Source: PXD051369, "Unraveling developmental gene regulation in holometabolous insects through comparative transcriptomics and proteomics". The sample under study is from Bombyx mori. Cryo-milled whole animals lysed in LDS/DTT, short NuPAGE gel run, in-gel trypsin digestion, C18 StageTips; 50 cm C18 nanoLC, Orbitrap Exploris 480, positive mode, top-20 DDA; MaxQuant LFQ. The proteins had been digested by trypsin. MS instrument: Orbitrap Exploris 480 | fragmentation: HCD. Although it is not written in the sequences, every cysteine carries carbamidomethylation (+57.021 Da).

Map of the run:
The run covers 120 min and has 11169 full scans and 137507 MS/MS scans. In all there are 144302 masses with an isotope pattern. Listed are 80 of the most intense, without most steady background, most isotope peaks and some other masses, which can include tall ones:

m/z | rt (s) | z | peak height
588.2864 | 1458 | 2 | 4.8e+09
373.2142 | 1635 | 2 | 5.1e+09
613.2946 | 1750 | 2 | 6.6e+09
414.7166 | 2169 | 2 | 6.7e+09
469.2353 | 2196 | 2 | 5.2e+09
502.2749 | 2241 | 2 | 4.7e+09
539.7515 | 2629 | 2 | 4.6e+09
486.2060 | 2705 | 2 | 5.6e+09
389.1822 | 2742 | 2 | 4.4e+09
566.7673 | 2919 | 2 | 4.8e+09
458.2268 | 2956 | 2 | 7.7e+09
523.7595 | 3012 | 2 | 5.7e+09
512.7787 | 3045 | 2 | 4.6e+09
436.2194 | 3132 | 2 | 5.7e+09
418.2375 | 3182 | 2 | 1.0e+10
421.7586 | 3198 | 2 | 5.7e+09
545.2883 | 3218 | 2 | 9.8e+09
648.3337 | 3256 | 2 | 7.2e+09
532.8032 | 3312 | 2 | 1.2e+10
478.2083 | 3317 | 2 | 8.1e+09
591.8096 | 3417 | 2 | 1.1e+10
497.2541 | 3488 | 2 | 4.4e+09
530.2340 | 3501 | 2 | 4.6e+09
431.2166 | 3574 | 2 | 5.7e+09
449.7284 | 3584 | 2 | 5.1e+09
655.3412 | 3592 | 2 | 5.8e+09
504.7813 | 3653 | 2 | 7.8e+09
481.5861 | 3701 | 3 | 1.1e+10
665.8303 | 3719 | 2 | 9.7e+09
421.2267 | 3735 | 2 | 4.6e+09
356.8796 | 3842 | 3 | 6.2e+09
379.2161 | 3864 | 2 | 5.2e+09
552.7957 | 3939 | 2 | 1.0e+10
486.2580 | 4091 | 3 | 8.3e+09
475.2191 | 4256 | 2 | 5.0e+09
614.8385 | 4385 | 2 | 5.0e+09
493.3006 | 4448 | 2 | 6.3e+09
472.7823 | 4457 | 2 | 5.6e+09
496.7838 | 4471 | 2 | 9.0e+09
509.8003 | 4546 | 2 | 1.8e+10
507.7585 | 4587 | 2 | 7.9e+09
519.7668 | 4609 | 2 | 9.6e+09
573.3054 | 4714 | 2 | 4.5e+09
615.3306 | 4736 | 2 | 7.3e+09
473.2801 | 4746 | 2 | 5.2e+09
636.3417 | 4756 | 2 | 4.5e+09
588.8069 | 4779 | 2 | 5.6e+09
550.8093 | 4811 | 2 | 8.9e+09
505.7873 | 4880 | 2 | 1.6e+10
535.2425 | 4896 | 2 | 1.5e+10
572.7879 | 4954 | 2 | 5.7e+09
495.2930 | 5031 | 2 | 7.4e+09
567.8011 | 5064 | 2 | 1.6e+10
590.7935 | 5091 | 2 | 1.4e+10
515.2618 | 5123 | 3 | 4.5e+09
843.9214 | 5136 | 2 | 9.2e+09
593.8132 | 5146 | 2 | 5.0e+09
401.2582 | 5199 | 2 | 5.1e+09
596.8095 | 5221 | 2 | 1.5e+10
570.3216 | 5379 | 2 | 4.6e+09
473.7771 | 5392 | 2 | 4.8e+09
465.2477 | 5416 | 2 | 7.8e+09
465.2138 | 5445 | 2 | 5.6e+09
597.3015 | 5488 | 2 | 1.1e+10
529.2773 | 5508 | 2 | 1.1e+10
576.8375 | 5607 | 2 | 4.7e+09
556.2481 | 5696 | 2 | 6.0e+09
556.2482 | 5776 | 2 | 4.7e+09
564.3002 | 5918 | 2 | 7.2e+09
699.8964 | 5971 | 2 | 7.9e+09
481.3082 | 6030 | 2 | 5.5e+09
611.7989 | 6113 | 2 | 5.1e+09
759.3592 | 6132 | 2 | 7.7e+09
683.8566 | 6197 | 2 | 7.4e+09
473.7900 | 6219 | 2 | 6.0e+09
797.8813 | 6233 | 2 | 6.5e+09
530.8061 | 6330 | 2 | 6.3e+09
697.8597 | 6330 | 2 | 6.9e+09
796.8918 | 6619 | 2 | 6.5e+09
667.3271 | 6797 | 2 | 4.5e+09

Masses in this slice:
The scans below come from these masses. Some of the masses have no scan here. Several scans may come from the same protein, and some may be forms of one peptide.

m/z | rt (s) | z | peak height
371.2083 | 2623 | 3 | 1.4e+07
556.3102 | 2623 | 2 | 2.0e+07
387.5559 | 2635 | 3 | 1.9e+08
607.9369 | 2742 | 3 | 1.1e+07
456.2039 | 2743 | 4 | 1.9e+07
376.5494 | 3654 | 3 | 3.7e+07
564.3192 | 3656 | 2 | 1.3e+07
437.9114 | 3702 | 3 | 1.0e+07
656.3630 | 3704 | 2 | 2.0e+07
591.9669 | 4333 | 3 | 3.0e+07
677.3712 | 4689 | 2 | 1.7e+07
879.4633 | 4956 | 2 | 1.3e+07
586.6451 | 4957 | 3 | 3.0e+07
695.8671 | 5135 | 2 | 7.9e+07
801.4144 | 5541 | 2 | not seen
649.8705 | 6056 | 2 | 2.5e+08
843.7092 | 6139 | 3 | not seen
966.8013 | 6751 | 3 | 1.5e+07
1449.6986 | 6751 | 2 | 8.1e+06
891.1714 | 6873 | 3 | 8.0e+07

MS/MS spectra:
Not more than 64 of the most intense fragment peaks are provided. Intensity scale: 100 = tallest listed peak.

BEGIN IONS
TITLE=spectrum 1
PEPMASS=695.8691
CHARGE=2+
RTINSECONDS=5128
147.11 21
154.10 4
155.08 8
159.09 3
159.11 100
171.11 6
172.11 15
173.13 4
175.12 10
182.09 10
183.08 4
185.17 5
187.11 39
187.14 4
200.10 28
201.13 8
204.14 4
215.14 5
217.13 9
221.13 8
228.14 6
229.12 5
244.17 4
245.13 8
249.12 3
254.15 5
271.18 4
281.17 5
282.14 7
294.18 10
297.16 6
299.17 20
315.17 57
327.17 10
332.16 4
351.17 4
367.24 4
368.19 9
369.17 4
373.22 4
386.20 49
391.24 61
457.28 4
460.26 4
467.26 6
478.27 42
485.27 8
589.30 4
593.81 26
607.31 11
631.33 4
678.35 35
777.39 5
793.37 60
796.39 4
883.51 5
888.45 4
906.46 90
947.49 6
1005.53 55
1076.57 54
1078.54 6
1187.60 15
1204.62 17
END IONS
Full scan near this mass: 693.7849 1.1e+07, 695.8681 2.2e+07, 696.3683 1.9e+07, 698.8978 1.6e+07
Peak identities:
147.11 → y1+
294.18 → y2+
391.24 → y3+
478.27 → y4+
607.31 → y5+
678.35 → y6+
793.37 → y7+
906.46 → y8+
1005.53 → y9+
1076.57 → y10+
1204.62 → y11+
187.11 → b2+
315.17 → b3+
386.20 → b4+
485.27 → b5+
373.22 → y3-H2O+
460.26 → y4-H2O+
589.30 → y5-H2O+
888.45 → y8-H2O+
1187.60 → y11-NH3+
593.81 → y11-H2O++
297.16 → b3-H2O+
368.19 → b4-H2O+
467.26 → b5-H2O+
159.11 → a2+
457.28 → a5+
171.11 → int AV
172.11 → int QA-CO
200.10 → int QA
217.13 → int PF-CO
228.14 → int VQ
245.13 → int PF
299.17 → int VQA
332.16 → int SPF
Peptide matches:
- SVQAVIDAESPFK (prob. 0.90)

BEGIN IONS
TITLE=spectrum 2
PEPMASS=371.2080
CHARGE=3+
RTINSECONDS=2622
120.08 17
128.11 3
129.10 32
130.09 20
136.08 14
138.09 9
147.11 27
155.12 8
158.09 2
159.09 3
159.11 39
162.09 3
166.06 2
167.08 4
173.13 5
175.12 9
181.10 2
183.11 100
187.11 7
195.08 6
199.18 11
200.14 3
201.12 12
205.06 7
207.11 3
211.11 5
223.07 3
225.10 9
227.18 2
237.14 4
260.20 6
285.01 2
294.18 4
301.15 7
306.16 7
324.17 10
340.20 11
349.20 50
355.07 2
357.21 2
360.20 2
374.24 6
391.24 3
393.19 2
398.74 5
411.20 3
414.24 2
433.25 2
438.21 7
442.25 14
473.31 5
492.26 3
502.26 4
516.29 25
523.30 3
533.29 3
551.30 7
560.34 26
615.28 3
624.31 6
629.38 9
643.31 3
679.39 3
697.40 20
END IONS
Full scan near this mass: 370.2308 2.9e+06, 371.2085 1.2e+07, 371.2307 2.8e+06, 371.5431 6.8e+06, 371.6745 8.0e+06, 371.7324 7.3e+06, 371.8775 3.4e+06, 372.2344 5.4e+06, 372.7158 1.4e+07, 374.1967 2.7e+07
Peak identities:
147.11 → y1+
260.20 → y2+
374.24 → y3+
473.31 → y4+
560.34 → y5+
697.40 → y6+
349.20 → y6++
398.74 → y7++
442.25 → y8++
129.10 → y1-H2O+
130.09 → y1-NH3+
357.21 → y3-NH3+
679.39 → y6-H2O+
340.20 → y6-H2O++
433.25 → y8-H2O++
211.11 → b2-H2O+
201.12 → a2+
301.15 → int SVN
306.16 → int SVH-H2O
324.17 → int SVH
411.20 → int SVHS
414.24 → int SVNL
438.21 → int HSVN
Peptide matches:
- EVSVHSVNLK (prob. 0.99)

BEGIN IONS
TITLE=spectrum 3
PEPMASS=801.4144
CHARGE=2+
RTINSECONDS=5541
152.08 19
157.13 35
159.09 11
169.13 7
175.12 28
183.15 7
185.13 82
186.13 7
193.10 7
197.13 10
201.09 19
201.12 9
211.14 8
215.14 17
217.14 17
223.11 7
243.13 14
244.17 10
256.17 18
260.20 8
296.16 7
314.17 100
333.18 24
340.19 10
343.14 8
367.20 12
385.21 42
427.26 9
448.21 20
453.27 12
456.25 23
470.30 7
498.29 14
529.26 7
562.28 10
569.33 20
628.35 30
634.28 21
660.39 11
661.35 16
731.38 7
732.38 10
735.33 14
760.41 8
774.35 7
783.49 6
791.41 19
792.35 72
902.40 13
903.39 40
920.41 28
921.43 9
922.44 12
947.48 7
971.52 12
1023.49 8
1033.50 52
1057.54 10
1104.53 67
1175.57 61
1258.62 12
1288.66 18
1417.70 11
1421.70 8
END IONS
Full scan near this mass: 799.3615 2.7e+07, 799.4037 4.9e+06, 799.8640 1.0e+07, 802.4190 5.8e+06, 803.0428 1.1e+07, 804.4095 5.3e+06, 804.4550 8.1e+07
Peak identities:
333.18 → y3+
448.21 → y4+
634.28 → y5+
735.33 → y6+
792.35 → y7+
920.41 → y8+
1033.50 → y9+
1104.53 → y10+
1175.57 → y11+
1288.66 → y12+
1417.70 → y13+
185.13 → b2+
314.17 → b3+
427.26 → b4+
498.29 → b5+
569.33 → b6+
774.35 → y7-H2O+
902.40 → y8-H2O+
903.39 → y8-NH3+
296.16 → b3-H2O+
157.13 → a2+
470.30 → a5+
201.09 → int AE
215.14 → int EL-CO
243.13 → int EL
256.17 → int LAA
385.21 → int AELA
159.09 → Imm-W
Peptide matches:
- IAELAALQGTWDGEK (prob. 0.99)

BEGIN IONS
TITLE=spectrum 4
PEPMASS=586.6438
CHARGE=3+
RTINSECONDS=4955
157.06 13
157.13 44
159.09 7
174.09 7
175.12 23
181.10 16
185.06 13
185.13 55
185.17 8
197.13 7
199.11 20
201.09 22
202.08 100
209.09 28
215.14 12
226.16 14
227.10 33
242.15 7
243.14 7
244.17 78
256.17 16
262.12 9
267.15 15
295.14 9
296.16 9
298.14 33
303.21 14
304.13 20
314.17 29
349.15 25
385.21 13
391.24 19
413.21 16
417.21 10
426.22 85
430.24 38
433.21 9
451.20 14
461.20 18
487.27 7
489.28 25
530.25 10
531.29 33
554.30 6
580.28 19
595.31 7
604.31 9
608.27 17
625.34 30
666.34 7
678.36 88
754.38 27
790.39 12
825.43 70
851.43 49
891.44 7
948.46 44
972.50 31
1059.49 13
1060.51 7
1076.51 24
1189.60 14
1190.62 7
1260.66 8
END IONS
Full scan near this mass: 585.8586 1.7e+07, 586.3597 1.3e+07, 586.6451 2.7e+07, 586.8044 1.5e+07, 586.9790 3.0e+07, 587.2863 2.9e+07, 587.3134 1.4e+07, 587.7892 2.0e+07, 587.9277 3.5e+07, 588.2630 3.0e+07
Against scan 3, this peptide measures about 156.10 Da heavier. Shared peaks include scan 3's b2+ and b3+. Moved by the same mass: scan 3's y3+ to 489.28 (y4+ here), y4+ to 604.31 (y5+ here), y5+ to 790.39 (y6+ here), y6+ to 891.44 (y7+ here), y7+ to 948.46 (y8+ here).
Peak identities:
175.12 → y1+
303.21 → y2+
489.28 → y4+
604.31 → y5+
790.39 → y6+
891.44 → y7+
948.46 → y8+
1076.51 → y9+
1189.60 → y10+
595.31 → y10++
1260.66 → y11+
666.34 → y12++
185.13 → b2+
314.17 → b3+
1059.49 → y9-NH3+
530.25 → y9-NH3++
296.16 → b3-H2O+
157.13 → a2+
256.17 → int LAA
385.21 → int AELA
159.09 → Imm-W
Peptide matches:
- IAELAALQGTWDGEKR (prob. 0.99)

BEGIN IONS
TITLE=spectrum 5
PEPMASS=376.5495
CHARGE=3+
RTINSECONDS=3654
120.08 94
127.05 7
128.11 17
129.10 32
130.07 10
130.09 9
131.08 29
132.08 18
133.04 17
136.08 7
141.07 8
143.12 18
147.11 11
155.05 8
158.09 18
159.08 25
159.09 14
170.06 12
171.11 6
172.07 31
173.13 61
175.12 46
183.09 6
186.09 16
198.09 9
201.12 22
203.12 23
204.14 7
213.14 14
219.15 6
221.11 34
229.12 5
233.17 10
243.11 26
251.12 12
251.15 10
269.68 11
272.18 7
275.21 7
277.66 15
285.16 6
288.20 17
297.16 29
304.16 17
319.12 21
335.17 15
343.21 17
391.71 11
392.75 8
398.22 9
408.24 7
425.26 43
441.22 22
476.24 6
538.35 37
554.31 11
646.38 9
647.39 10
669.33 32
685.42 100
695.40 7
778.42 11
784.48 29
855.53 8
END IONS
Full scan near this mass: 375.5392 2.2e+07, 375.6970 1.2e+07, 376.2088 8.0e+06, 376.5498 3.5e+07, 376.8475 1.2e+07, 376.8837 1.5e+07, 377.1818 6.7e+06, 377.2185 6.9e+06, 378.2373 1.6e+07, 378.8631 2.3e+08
Peak identities:
175.12 → y1+
288.20 → y2+
425.26 → y3+
213.14 → y3++
538.35 → y4+
269.68 → y4++
685.42 → y5+
343.21 → y5++
784.48 → y6+
392.75 → y6++
855.53 → y7+
159.08 → b2+
158.09 → y1-NH3+
408.24 → y3-NH3+
141.07 → b2-H2O+
131.08 → a2+
143.12 → int AV-CO
171.11 → int AV
172.07 → int GN
186.09 → int NA
243.11 → int GNA
251.15 → int LH
285.16 → int NAV
398.22 → int FLH
120.08 → Imm-F
Peptide matches:
- TGNAVFLHIR (prob. 0.99)

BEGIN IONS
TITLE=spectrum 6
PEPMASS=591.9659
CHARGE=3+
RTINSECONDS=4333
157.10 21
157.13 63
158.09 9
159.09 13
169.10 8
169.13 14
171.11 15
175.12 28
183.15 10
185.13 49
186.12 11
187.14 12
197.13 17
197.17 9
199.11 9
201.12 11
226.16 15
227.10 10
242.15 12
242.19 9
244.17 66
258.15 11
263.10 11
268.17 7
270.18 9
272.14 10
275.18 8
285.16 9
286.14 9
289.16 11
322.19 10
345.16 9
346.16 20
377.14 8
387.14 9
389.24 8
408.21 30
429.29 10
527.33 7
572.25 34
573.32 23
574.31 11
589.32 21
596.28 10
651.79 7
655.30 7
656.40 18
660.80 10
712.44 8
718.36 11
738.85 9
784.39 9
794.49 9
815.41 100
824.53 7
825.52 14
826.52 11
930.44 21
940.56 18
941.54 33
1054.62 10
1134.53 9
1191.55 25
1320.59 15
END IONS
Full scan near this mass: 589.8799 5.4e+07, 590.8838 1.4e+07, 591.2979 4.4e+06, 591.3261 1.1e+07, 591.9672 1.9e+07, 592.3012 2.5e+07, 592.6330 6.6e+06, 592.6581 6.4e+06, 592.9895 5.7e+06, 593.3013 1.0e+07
Peak identities:
244.17 → y2+
429.29 → y4+
589.32 → y5+
718.36 → y6+
815.41 → y7+
408.21 → y7++
930.44 → y8+
1134.53 → y10+
1191.55 → y11+
596.28 → y11++
1320.59 → y12+
660.80 → y12++
738.85 → y14++
185.13 → b2+
226.16 → y2-H2O+
651.79 → y12-H2O++
157.13 → a2+
157.10 → int GV
171.11 → int IG
186.12 → int GK
199.11 → int PE-CO
227.10 → int PE
242.15 → int AIG
263.10 → int FD
270.18 → int IGV
286.14 → int GVE
346.16 → int CGK
377.14 → int GGFD
387.14 → int PEC
572.25 → int PECGK
Peptide matches:
- LAIGVEGGFDPECGKPK (prob. 0.99)

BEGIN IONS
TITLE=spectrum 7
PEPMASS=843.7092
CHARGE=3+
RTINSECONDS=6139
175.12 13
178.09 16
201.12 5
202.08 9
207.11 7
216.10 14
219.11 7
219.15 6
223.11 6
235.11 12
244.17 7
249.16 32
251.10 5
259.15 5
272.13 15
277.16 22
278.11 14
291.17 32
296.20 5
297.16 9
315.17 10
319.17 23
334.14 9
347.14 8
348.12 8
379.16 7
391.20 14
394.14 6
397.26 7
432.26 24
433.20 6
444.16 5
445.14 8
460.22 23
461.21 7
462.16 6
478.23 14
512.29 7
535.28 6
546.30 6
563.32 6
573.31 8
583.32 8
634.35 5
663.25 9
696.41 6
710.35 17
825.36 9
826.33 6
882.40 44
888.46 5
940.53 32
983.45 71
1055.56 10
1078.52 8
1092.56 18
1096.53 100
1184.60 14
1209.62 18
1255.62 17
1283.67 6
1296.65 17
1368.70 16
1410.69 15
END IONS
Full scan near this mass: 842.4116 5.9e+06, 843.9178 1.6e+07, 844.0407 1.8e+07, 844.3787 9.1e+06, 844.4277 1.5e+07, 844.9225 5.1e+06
Peak identities:
397.26 → y3+
512.29 → y4+
583.32 → y5+
696.41 → y6+
940.53 → y8+
1055.56 → y9+
1184.60 → y10+
1283.67 → y11+
272.13 → b3+
Peptide matches:
- GDVFSYAEDDM(ox)VEDPFLADHLK (prob. 0.90)
Further peaks fit a co-eluting peptide: LYNSILTGDYDSAVR (2+), giving y1+ 175.12, b2+ 277.16, b3+ 391.20, y4+ 432.26, b4+ 478.23, y6+ 710.35, y8+ 882.40, y9+ 983.45, y10+ 1096.53, y11+ 1209.62, y12+ 1296.65, y13+ 1410.69

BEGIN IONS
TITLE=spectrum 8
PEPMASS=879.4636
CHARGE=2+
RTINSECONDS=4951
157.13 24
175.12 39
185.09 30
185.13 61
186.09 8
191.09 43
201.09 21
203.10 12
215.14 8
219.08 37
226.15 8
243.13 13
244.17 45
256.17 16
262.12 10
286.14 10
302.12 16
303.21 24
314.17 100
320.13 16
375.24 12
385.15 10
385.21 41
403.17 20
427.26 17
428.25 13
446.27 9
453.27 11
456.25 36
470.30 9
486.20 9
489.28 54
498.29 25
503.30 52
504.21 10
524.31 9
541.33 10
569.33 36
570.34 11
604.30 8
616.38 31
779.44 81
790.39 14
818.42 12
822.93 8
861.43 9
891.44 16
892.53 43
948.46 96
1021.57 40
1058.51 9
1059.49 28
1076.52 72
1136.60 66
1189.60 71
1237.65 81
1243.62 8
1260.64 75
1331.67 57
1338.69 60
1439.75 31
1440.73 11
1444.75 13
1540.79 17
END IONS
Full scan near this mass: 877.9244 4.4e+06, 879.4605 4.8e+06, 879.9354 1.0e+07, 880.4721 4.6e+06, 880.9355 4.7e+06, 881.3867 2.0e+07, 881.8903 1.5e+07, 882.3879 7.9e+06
Same neutral mass as scan 4, in a different charge state and at about the same time. The peaks in common include scan 4's y4+, y5+, y6+, y7+, y8+, y9+, y10+ and y11+.
Peak identities:
175.12 → y1+
303.21 → y2+
489.28 → y4+
604.30 → y5+
790.39 → y6+
891.44 → y7+
948.46 → y8+
1076.52 → y9+
1189.60 → y10+
1260.64 → y11+
1331.67 → y12+
185.13 → b2+
314.17 → b3+
427.26 → b4+
498.29 → b5+
569.33 → b6+
1058.51 → y9-H2O+
1059.49 → y9-NH3+
1243.62 → y11-NH3+
157.13 → a2+
470.30 → a5+
541.33 → a6+
186.09 → int QG
201.09 → int AE
215.14 → int EL-CO
243.13 → int EL
256.17 → int LAA
302.12 → int WD
385.21 → int AELA
Peptide matches:
- IAELAALQGTWDGEKR (prob. 0.99)
Further peaks fit a co-eluting peptide: SMTTTTDEIYLGATVR (2+), giving b2+ 219.08, b3+ 320.13, y3+ 375.24, y4+ 446.27, y5+ 503.30, y6+ 616.38, y7+ 779.44, y8+ 892.53, y9+ 1021.57, y10+ 1136.60, y11+ 1237.65, y12+ 1338.69, y13+ 1439.75, y14+ 1540.79

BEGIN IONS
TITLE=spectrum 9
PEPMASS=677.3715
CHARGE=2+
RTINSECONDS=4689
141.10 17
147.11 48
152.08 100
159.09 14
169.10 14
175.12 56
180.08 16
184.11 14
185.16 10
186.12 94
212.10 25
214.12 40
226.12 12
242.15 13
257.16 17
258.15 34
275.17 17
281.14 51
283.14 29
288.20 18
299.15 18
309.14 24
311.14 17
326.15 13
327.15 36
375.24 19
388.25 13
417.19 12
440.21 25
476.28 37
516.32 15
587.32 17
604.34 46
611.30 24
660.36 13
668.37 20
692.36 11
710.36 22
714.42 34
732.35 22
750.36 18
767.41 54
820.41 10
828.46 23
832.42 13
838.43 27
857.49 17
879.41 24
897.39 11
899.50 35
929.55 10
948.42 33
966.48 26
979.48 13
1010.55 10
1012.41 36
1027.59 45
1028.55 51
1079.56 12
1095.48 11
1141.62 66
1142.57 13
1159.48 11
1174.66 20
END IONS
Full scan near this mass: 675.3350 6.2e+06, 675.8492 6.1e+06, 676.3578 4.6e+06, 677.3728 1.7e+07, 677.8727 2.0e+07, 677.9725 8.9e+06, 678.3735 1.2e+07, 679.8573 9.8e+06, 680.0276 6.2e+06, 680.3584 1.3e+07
Peak identities:
147.11 → y1+
275.17 → y2+
388.25 → y3+
516.32 → y4+
857.49 → y7+
1027.59 → y9+
1174.66 → y10+
180.08 → b1+
327.15 → b2+
611.30 → b5+
710.36 → b6+
838.43 → b7+
966.48 → b8+
1079.56 → b9+
257.16 → y2-H2O+
258.15 → y2-NH3+
309.14 → b2-H2O+
692.36 → b6-H2O+
820.41 → b7-H2O+
152.08 → a1+
299.15 → a2+
668.37 → precursor-H2O++
Peptide matches:
- (ac)-HFGINVQQLQK (prob. 0.80)
- something else (prob. 0.20)

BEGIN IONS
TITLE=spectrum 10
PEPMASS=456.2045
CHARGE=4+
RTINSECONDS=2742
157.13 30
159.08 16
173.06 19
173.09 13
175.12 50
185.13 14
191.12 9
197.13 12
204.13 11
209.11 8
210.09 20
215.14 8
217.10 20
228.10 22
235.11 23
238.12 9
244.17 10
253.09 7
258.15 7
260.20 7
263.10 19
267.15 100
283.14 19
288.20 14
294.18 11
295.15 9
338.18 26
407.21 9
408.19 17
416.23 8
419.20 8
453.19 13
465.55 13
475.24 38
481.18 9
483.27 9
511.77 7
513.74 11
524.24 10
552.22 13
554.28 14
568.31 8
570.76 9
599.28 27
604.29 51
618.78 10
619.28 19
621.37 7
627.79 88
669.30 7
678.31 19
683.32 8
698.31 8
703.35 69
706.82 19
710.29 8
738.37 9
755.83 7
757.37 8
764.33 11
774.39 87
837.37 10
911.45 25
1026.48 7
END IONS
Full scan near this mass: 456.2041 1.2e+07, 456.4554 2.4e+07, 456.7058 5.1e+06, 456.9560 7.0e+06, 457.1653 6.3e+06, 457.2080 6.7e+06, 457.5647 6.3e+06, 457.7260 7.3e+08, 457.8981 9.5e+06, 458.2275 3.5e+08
Peak identities:
175.12 → y1+
338.18 → y2+
475.24 → y3+
238.12 → y3++
604.29 → y4+
703.35 → y5+
774.39 → y6+
911.45 → y7+
1026.48 → y8+
513.74 → y8++
570.76 → y9++
599.28 → y10++
627.79 → y11++
678.31 → y12++
706.82 → y13++
764.33 → y14++
295.15 → b2+
757.37 → y6-NH3+
618.78 → y11-H2O++
619.28 → y11-NH3++
669.30 → y12-H2O++
698.31 → y13-NH3++
267.15 → a2+
159.08 → int GT
173.06 → int DG
209.11 → int HA
235.11 → int FD-CO
253.09 → int DH
263.10 → int FD
Peptide matches:
- FFDGTGGNDHAVEHYR (prob. 0.99)

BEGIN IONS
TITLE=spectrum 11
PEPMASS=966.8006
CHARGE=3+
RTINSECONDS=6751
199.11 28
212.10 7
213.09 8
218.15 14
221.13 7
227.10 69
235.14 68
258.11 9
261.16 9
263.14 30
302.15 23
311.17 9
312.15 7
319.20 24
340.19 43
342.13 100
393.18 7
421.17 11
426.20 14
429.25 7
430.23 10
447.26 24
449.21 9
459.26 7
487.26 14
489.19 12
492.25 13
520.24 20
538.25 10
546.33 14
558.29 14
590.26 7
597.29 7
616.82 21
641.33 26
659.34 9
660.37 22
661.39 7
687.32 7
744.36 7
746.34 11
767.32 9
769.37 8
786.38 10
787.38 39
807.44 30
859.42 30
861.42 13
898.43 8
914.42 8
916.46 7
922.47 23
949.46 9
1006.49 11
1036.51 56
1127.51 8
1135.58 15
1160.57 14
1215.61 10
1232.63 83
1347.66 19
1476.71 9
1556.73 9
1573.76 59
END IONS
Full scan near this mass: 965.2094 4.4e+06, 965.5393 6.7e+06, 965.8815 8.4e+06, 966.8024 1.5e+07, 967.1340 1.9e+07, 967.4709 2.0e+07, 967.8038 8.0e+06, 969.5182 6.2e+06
Peak identities:
218.15 → y2+
319.20 → y3+
447.26 → y4+
546.33 → y5+
660.37 → y6+
807.44 → y7+
922.47 → y8+
1036.51 → y9+
1135.58 → y10+
1232.63 → y11+
616.82 → y11++
1347.66 → y12+
1476.71 → y13+
1573.76 → y14+
787.38 → y14++
263.14 → b2+
449.21 → b4+
520.24 → b5+
746.34 → b7+
859.42 → b8+
1006.49 → b9+
429.25 → y4-H2O+
430.23 → y4-NH3+
1215.61 → y11-NH3+
1556.73 → y14-NH3+
1160.57 → b11-H2O+
235.14 → a2+
492.25 → a5+
199.11 → int PE-CO
213.09 → int DP
227.10 → int PE
258.11 → int EGA
261.16 → int IF
311.17 → int PVN
340.19 → int PEI
342.13 → int PED
426.20 → int DPVN
487.26 → int PEIF
538.25 → int PEDPV
558.29 → int PEIFA
659.34 → int PEIFAT
Peptide matches:
- YVEGAPEIFATFPEDPVNDFNVQTAK (prob. 0.99)

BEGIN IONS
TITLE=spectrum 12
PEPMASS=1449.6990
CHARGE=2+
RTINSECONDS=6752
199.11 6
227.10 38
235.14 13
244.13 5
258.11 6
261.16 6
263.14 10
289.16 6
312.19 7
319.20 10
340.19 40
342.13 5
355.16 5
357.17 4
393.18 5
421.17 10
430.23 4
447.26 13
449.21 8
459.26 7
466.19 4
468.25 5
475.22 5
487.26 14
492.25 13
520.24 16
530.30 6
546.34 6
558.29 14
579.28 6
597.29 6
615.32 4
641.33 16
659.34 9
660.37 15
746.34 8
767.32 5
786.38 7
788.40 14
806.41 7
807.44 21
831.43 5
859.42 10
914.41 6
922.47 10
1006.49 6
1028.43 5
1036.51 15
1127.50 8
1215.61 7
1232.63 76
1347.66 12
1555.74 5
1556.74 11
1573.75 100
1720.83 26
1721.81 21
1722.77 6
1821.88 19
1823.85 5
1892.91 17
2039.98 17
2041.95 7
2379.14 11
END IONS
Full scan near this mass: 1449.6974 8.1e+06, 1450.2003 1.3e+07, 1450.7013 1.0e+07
Same neutral mass as scan 11, in a different charge state and at about the same time. Recurring here: that scan's y4+, y6+, y7+, y8+, y9+, y11+, y12+ and y14+.
Peak identities:
319.20 → y3+
447.26 → y4+
660.37 → y6+
807.44 → y7+
922.47 → y8+
1036.51 → y9+
1232.63 → y11+
1347.66 → y12+
1573.75 → y14+
1720.83 → y15+
1821.88 → y16+
1892.91 → y17+
2039.98 → y18+
2379.14 → y21+
263.14 → b2+
520.24 → b5+
746.34 → b7+
859.42 → b8+
1006.49 → b9+
430.23 → y4-NH3+
1215.61 → y11-NH3+
1555.74 → y14-H2O+
1556.74 → y14-NH3+
235.14 → a2+
492.25 → a5+
831.43 → a8+
199.11 → int PE-CO
227.10 → int PE
258.11 → int EGA
261.16 → int IF
340.19 → int PEI
342.13 → int PED
355.16 → int EGAP
475.22 → int TFPE
487.26 → int PEIF
558.29 → int PEIFA
659.34 → int PEIFAT
Peptide matches:
- YVEGAPEIFATFPEDPVNDFNVQTAK (prob. 0.99)

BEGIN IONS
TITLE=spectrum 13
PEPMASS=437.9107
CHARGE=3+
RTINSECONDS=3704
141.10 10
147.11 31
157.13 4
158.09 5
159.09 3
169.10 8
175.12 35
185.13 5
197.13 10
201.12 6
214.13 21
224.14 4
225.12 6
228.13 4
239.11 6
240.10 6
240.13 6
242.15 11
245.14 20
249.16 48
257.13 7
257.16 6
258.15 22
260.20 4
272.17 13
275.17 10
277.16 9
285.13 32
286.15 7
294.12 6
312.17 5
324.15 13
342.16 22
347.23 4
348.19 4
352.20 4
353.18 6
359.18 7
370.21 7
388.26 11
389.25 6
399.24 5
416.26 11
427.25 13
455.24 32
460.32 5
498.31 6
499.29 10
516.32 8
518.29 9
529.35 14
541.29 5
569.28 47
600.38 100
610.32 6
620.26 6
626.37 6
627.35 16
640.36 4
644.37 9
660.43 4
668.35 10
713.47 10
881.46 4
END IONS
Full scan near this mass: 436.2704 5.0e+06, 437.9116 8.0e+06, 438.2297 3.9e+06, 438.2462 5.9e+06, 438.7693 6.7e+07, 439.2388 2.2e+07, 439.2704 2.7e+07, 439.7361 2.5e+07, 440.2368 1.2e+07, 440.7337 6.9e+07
Peak identities:
147.11 → y1+
275.17 → y2+
388.26 → y3+
516.32 → y4+
644.37 → y5+
285.13 → b2+
342.16 → b3+
455.24 → b4+
569.28 → b5+
668.35 → b6+
257.16 → y2-H2O+
258.15 → y2-NH3+
498.31 → y4-H2O+
499.29 → y4-NH3+
627.35 → y5-NH3+
324.15 → b3-H2O+
427.25 → a4+
541.29 → a5+
640.36 → a6+
370.21 → int QQL
Peptide matches:
- HFGINVQQLQK (prob. 0.99)

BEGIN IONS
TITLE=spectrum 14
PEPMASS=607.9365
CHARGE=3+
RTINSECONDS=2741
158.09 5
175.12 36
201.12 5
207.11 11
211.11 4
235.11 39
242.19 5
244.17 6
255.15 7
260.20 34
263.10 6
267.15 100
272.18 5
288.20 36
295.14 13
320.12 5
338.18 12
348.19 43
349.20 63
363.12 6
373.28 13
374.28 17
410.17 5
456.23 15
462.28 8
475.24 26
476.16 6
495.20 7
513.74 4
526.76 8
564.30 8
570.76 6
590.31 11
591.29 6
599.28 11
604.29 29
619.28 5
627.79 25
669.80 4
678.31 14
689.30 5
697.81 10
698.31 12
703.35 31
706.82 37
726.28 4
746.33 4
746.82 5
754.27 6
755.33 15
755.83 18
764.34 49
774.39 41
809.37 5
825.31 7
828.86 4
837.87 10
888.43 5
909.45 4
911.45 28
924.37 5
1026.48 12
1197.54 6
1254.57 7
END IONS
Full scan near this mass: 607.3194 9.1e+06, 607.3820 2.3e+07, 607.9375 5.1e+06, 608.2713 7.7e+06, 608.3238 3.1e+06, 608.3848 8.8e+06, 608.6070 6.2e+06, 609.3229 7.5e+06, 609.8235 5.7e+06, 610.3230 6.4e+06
Same neutral mass as scan 10, at another charge and at about the same time. Recurring here: that scan's y7+, y8+, y8++, y9++, y11++, y12++, y13++ and y14++.
Peak identities:
175.12 → y1+
338.18 → y2+
475.24 → y3+
604.29 → y4+
703.35 → y5+
774.39 → y6+
911.45 → y7+
456.23 → y7++
1026.48 → y8+
513.74 → y8++
570.76 → y9++
1197.54 → y10+
1254.57 → y11+
627.79 → y11++
678.31 → y12++
706.82 → y13++
764.34 → y14++
837.87 → y15++
295.14 → b2+
410.17 → b3+
158.09 → y1-NH3+
619.28 → y11-NH3++
669.80 → y12-NH3++
697.81 → y13-H2O++
698.31 → y13-NH3++
755.33 → y14-H2O++
755.83 → y14-NH3++
828.86 → y15-H2O++
267.15 → a2+
235.11 → int FD-CO
263.10 → int FD
320.12 → int FDG
Peptide matches:
- FFDGTGGNDHAVEHYR (prob. 0.99)

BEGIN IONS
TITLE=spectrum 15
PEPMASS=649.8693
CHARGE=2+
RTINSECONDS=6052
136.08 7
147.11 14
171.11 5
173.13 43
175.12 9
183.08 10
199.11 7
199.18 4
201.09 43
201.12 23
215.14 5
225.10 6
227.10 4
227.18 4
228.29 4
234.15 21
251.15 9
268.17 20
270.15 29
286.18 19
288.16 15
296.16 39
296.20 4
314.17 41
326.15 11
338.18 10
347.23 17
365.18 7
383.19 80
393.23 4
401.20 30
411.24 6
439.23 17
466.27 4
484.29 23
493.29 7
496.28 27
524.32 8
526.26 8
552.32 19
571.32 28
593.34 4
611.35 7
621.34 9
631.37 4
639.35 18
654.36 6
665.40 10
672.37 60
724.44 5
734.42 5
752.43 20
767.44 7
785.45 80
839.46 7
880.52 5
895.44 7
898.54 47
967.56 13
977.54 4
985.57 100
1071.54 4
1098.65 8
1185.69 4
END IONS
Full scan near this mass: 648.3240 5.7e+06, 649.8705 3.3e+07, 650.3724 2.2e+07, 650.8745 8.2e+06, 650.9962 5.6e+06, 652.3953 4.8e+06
Peak identities:
147.11 → y1+
234.15 → y2+
347.23 → y3+
484.29 → y4+
571.32 → y5+
672.37 → y6+
785.45 → y7+
393.23 → y7++
898.54 → y8+
985.57 → y9+
493.29 → y9++
1098.65 → y10+
1185.69 → y11+
201.09 → b2+
314.17 → b3+
401.20 → b4+
654.36 → y6-H2O+
767.44 → y7-H2O+
880.52 → y8-H2O+
967.56 → y9-H2O+
183.08 → b2-H2O+
296.16 → b3-H2O+
383.19 → b4-H2O+
496.28 → b5-H2O+
286.18 → a3+
173.13 → int SL-CO
199.18 → int LL-CO
201.12 → int SL
215.14 → int LT
225.10 → int SH
227.18 → int LL
251.15 → int HL
270.15 → int SLS-H2O
288.16 → int SLS
326.15 → int TSH
338.18 → int SHL
439.23 → int LTSH
Peptide matches:
- (ac)-ASLSLLTSHLSK (prob. 0.99)

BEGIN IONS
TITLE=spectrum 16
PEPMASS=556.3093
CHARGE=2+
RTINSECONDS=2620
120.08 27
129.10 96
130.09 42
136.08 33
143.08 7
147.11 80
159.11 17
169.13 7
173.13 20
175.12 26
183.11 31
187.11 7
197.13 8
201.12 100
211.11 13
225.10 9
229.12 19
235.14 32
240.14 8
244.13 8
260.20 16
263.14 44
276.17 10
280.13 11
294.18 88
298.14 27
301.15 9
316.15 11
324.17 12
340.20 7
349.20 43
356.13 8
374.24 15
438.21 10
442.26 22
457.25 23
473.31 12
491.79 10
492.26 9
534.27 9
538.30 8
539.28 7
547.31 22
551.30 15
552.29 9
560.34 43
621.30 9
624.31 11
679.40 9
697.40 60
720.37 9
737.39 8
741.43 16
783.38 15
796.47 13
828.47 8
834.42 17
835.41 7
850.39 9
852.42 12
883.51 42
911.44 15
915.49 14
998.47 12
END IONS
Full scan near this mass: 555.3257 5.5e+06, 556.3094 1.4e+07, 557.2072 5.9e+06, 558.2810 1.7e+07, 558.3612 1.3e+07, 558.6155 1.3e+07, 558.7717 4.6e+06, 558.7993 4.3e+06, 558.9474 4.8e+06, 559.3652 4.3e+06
The same neutral mass as scan 2, at another charge and at about the same time. Recurring here: that scan's y1+, y2+, y3+, y4+, y5+, y6+, y6++ and y8++.
Peak identities:
147.11 → y1+
260.20 → y2+
374.24 → y3+
473.31 → y4+
560.34 → y5+
697.40 → y6+
349.20 → y6++
796.47 → y7+
883.51 → y8+
442.26 → y8++
491.79 → y9++
229.12 → b2+
316.15 → b3+
852.42 → b8+
129.10 → y1-H2O+
130.09 → y1-NH3+
679.40 → y6-H2O+
340.20 → y6-H2O++
211.11 → b2-H2O+
298.14 → b3-H2O+
534.27 → b5-H2O+
621.30 → b6-H2O+
720.37 → b7-H2O+
201.12 → a2+
547.31 → precursor-H2O++
159.11 → int VS-CO
187.11 → int VS
225.10 → int HS
301.15 → int SVN
324.17 → int SVH
438.21 → int HSVN
Peptide matches:
- EVSVHSVNLK (prob. 0.99)

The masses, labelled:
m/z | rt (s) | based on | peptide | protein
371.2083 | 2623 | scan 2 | EVSVHSVNLK | Ubiquitin carboxyl-terminal hydrolase (A0A8R2AHL9)
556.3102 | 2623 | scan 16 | EVSVHSVNLK | Ubiquitin carboxyl-terminal hydrolase (A0A8R2AHL9)
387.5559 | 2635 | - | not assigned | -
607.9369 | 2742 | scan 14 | FFDGTGGNDHAVEHYR | Ubiquitin carboxyl-terminal hydrolase (A0A8R2AHL9)
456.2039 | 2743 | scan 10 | FFDGTGGNDHAVEHYR | Ubiquitin carboxyl-terminal hydrolase (A0A8R2AHL9)
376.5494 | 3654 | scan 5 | TGNAVFLHIR | Ubiquitin carboxyl-terminal hydrolase (A0A8R2AHL9)
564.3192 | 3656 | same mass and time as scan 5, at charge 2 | TGNAVFLHIR | Ubiquitin carboxyl-terminal hydrolase (A0A8R2AHL9)
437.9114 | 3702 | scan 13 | HFGINVQQLQK | Ubiquitin carboxyl-terminal hydrolase (A0A8R2AHL9)
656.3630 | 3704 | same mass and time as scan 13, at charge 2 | HFGINVQQLQK | Ubiquitin carboxyl-terminal hydrolase (A0A8R2AHL9)
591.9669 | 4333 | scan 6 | LAIGVEGGFDPECGKPK | Ubiquitin carboxyl-terminal hydrolase (A0A8R2AHL9)
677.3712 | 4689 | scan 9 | (ac)-HFGINVQQLQK (uncertain) | Ubiquitin carboxyl-terminal hydrolase (A0A8R2AHL9), if the peptide is right
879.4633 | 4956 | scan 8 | IAELAALQGTWDGEKR | Ubiquitin carboxyl-terminal hydrolase (A0A8R2AHL9)
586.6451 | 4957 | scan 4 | IAELAALQGTWDGEKR | Ubiquitin carboxyl-terminal hydrolase (A0A8R2AHL9)
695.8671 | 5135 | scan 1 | SVQAVIDAESPFK | Ubiquitin carboxyl-terminal hydrolase (A0A8R2AHL9)
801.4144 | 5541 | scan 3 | IAELAALQGTWDGEK | Ubiquitin carboxyl-terminal hydrolase (A0A8R2AHL9)
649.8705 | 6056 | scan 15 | (ac)-ASLSLLTSHLSK | Ubiquitin carboxyl-terminal hydrolase (A0A8R2AHL9)
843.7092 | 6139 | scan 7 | GDVFSYAEDDM(ox)VEDPFLADHLK | Ubiquitin carboxyl-terminal hydrolase (A0A8R2AHL9)
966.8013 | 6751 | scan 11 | YVEGAPEIFATFPEDPVNDFNVQTAK | Ubiquitin carboxyl-terminal hydrolase (A0A8R2AHL9)
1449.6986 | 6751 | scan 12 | YVEGAPEIFATFPEDPVNDFNVQTAK | Ubiquitin carboxyl-terminal hydrolase (A0A8R2AHL9)
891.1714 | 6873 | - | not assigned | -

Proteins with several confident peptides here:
- Scans 1, 2, 3, 4, 5, 6, 7, 8, 10, 11, 12, 13, 14, 15 and 16: 11 peptides of Ubiquitin carboxyl-terminal hydrolase (A0A8R2AHL9). These scans cover residues 2-13, 63-72, 95-111, 143-181, 220-235, 254-286 and 352-377 of its 801 residues. Scan 9 may belong here too.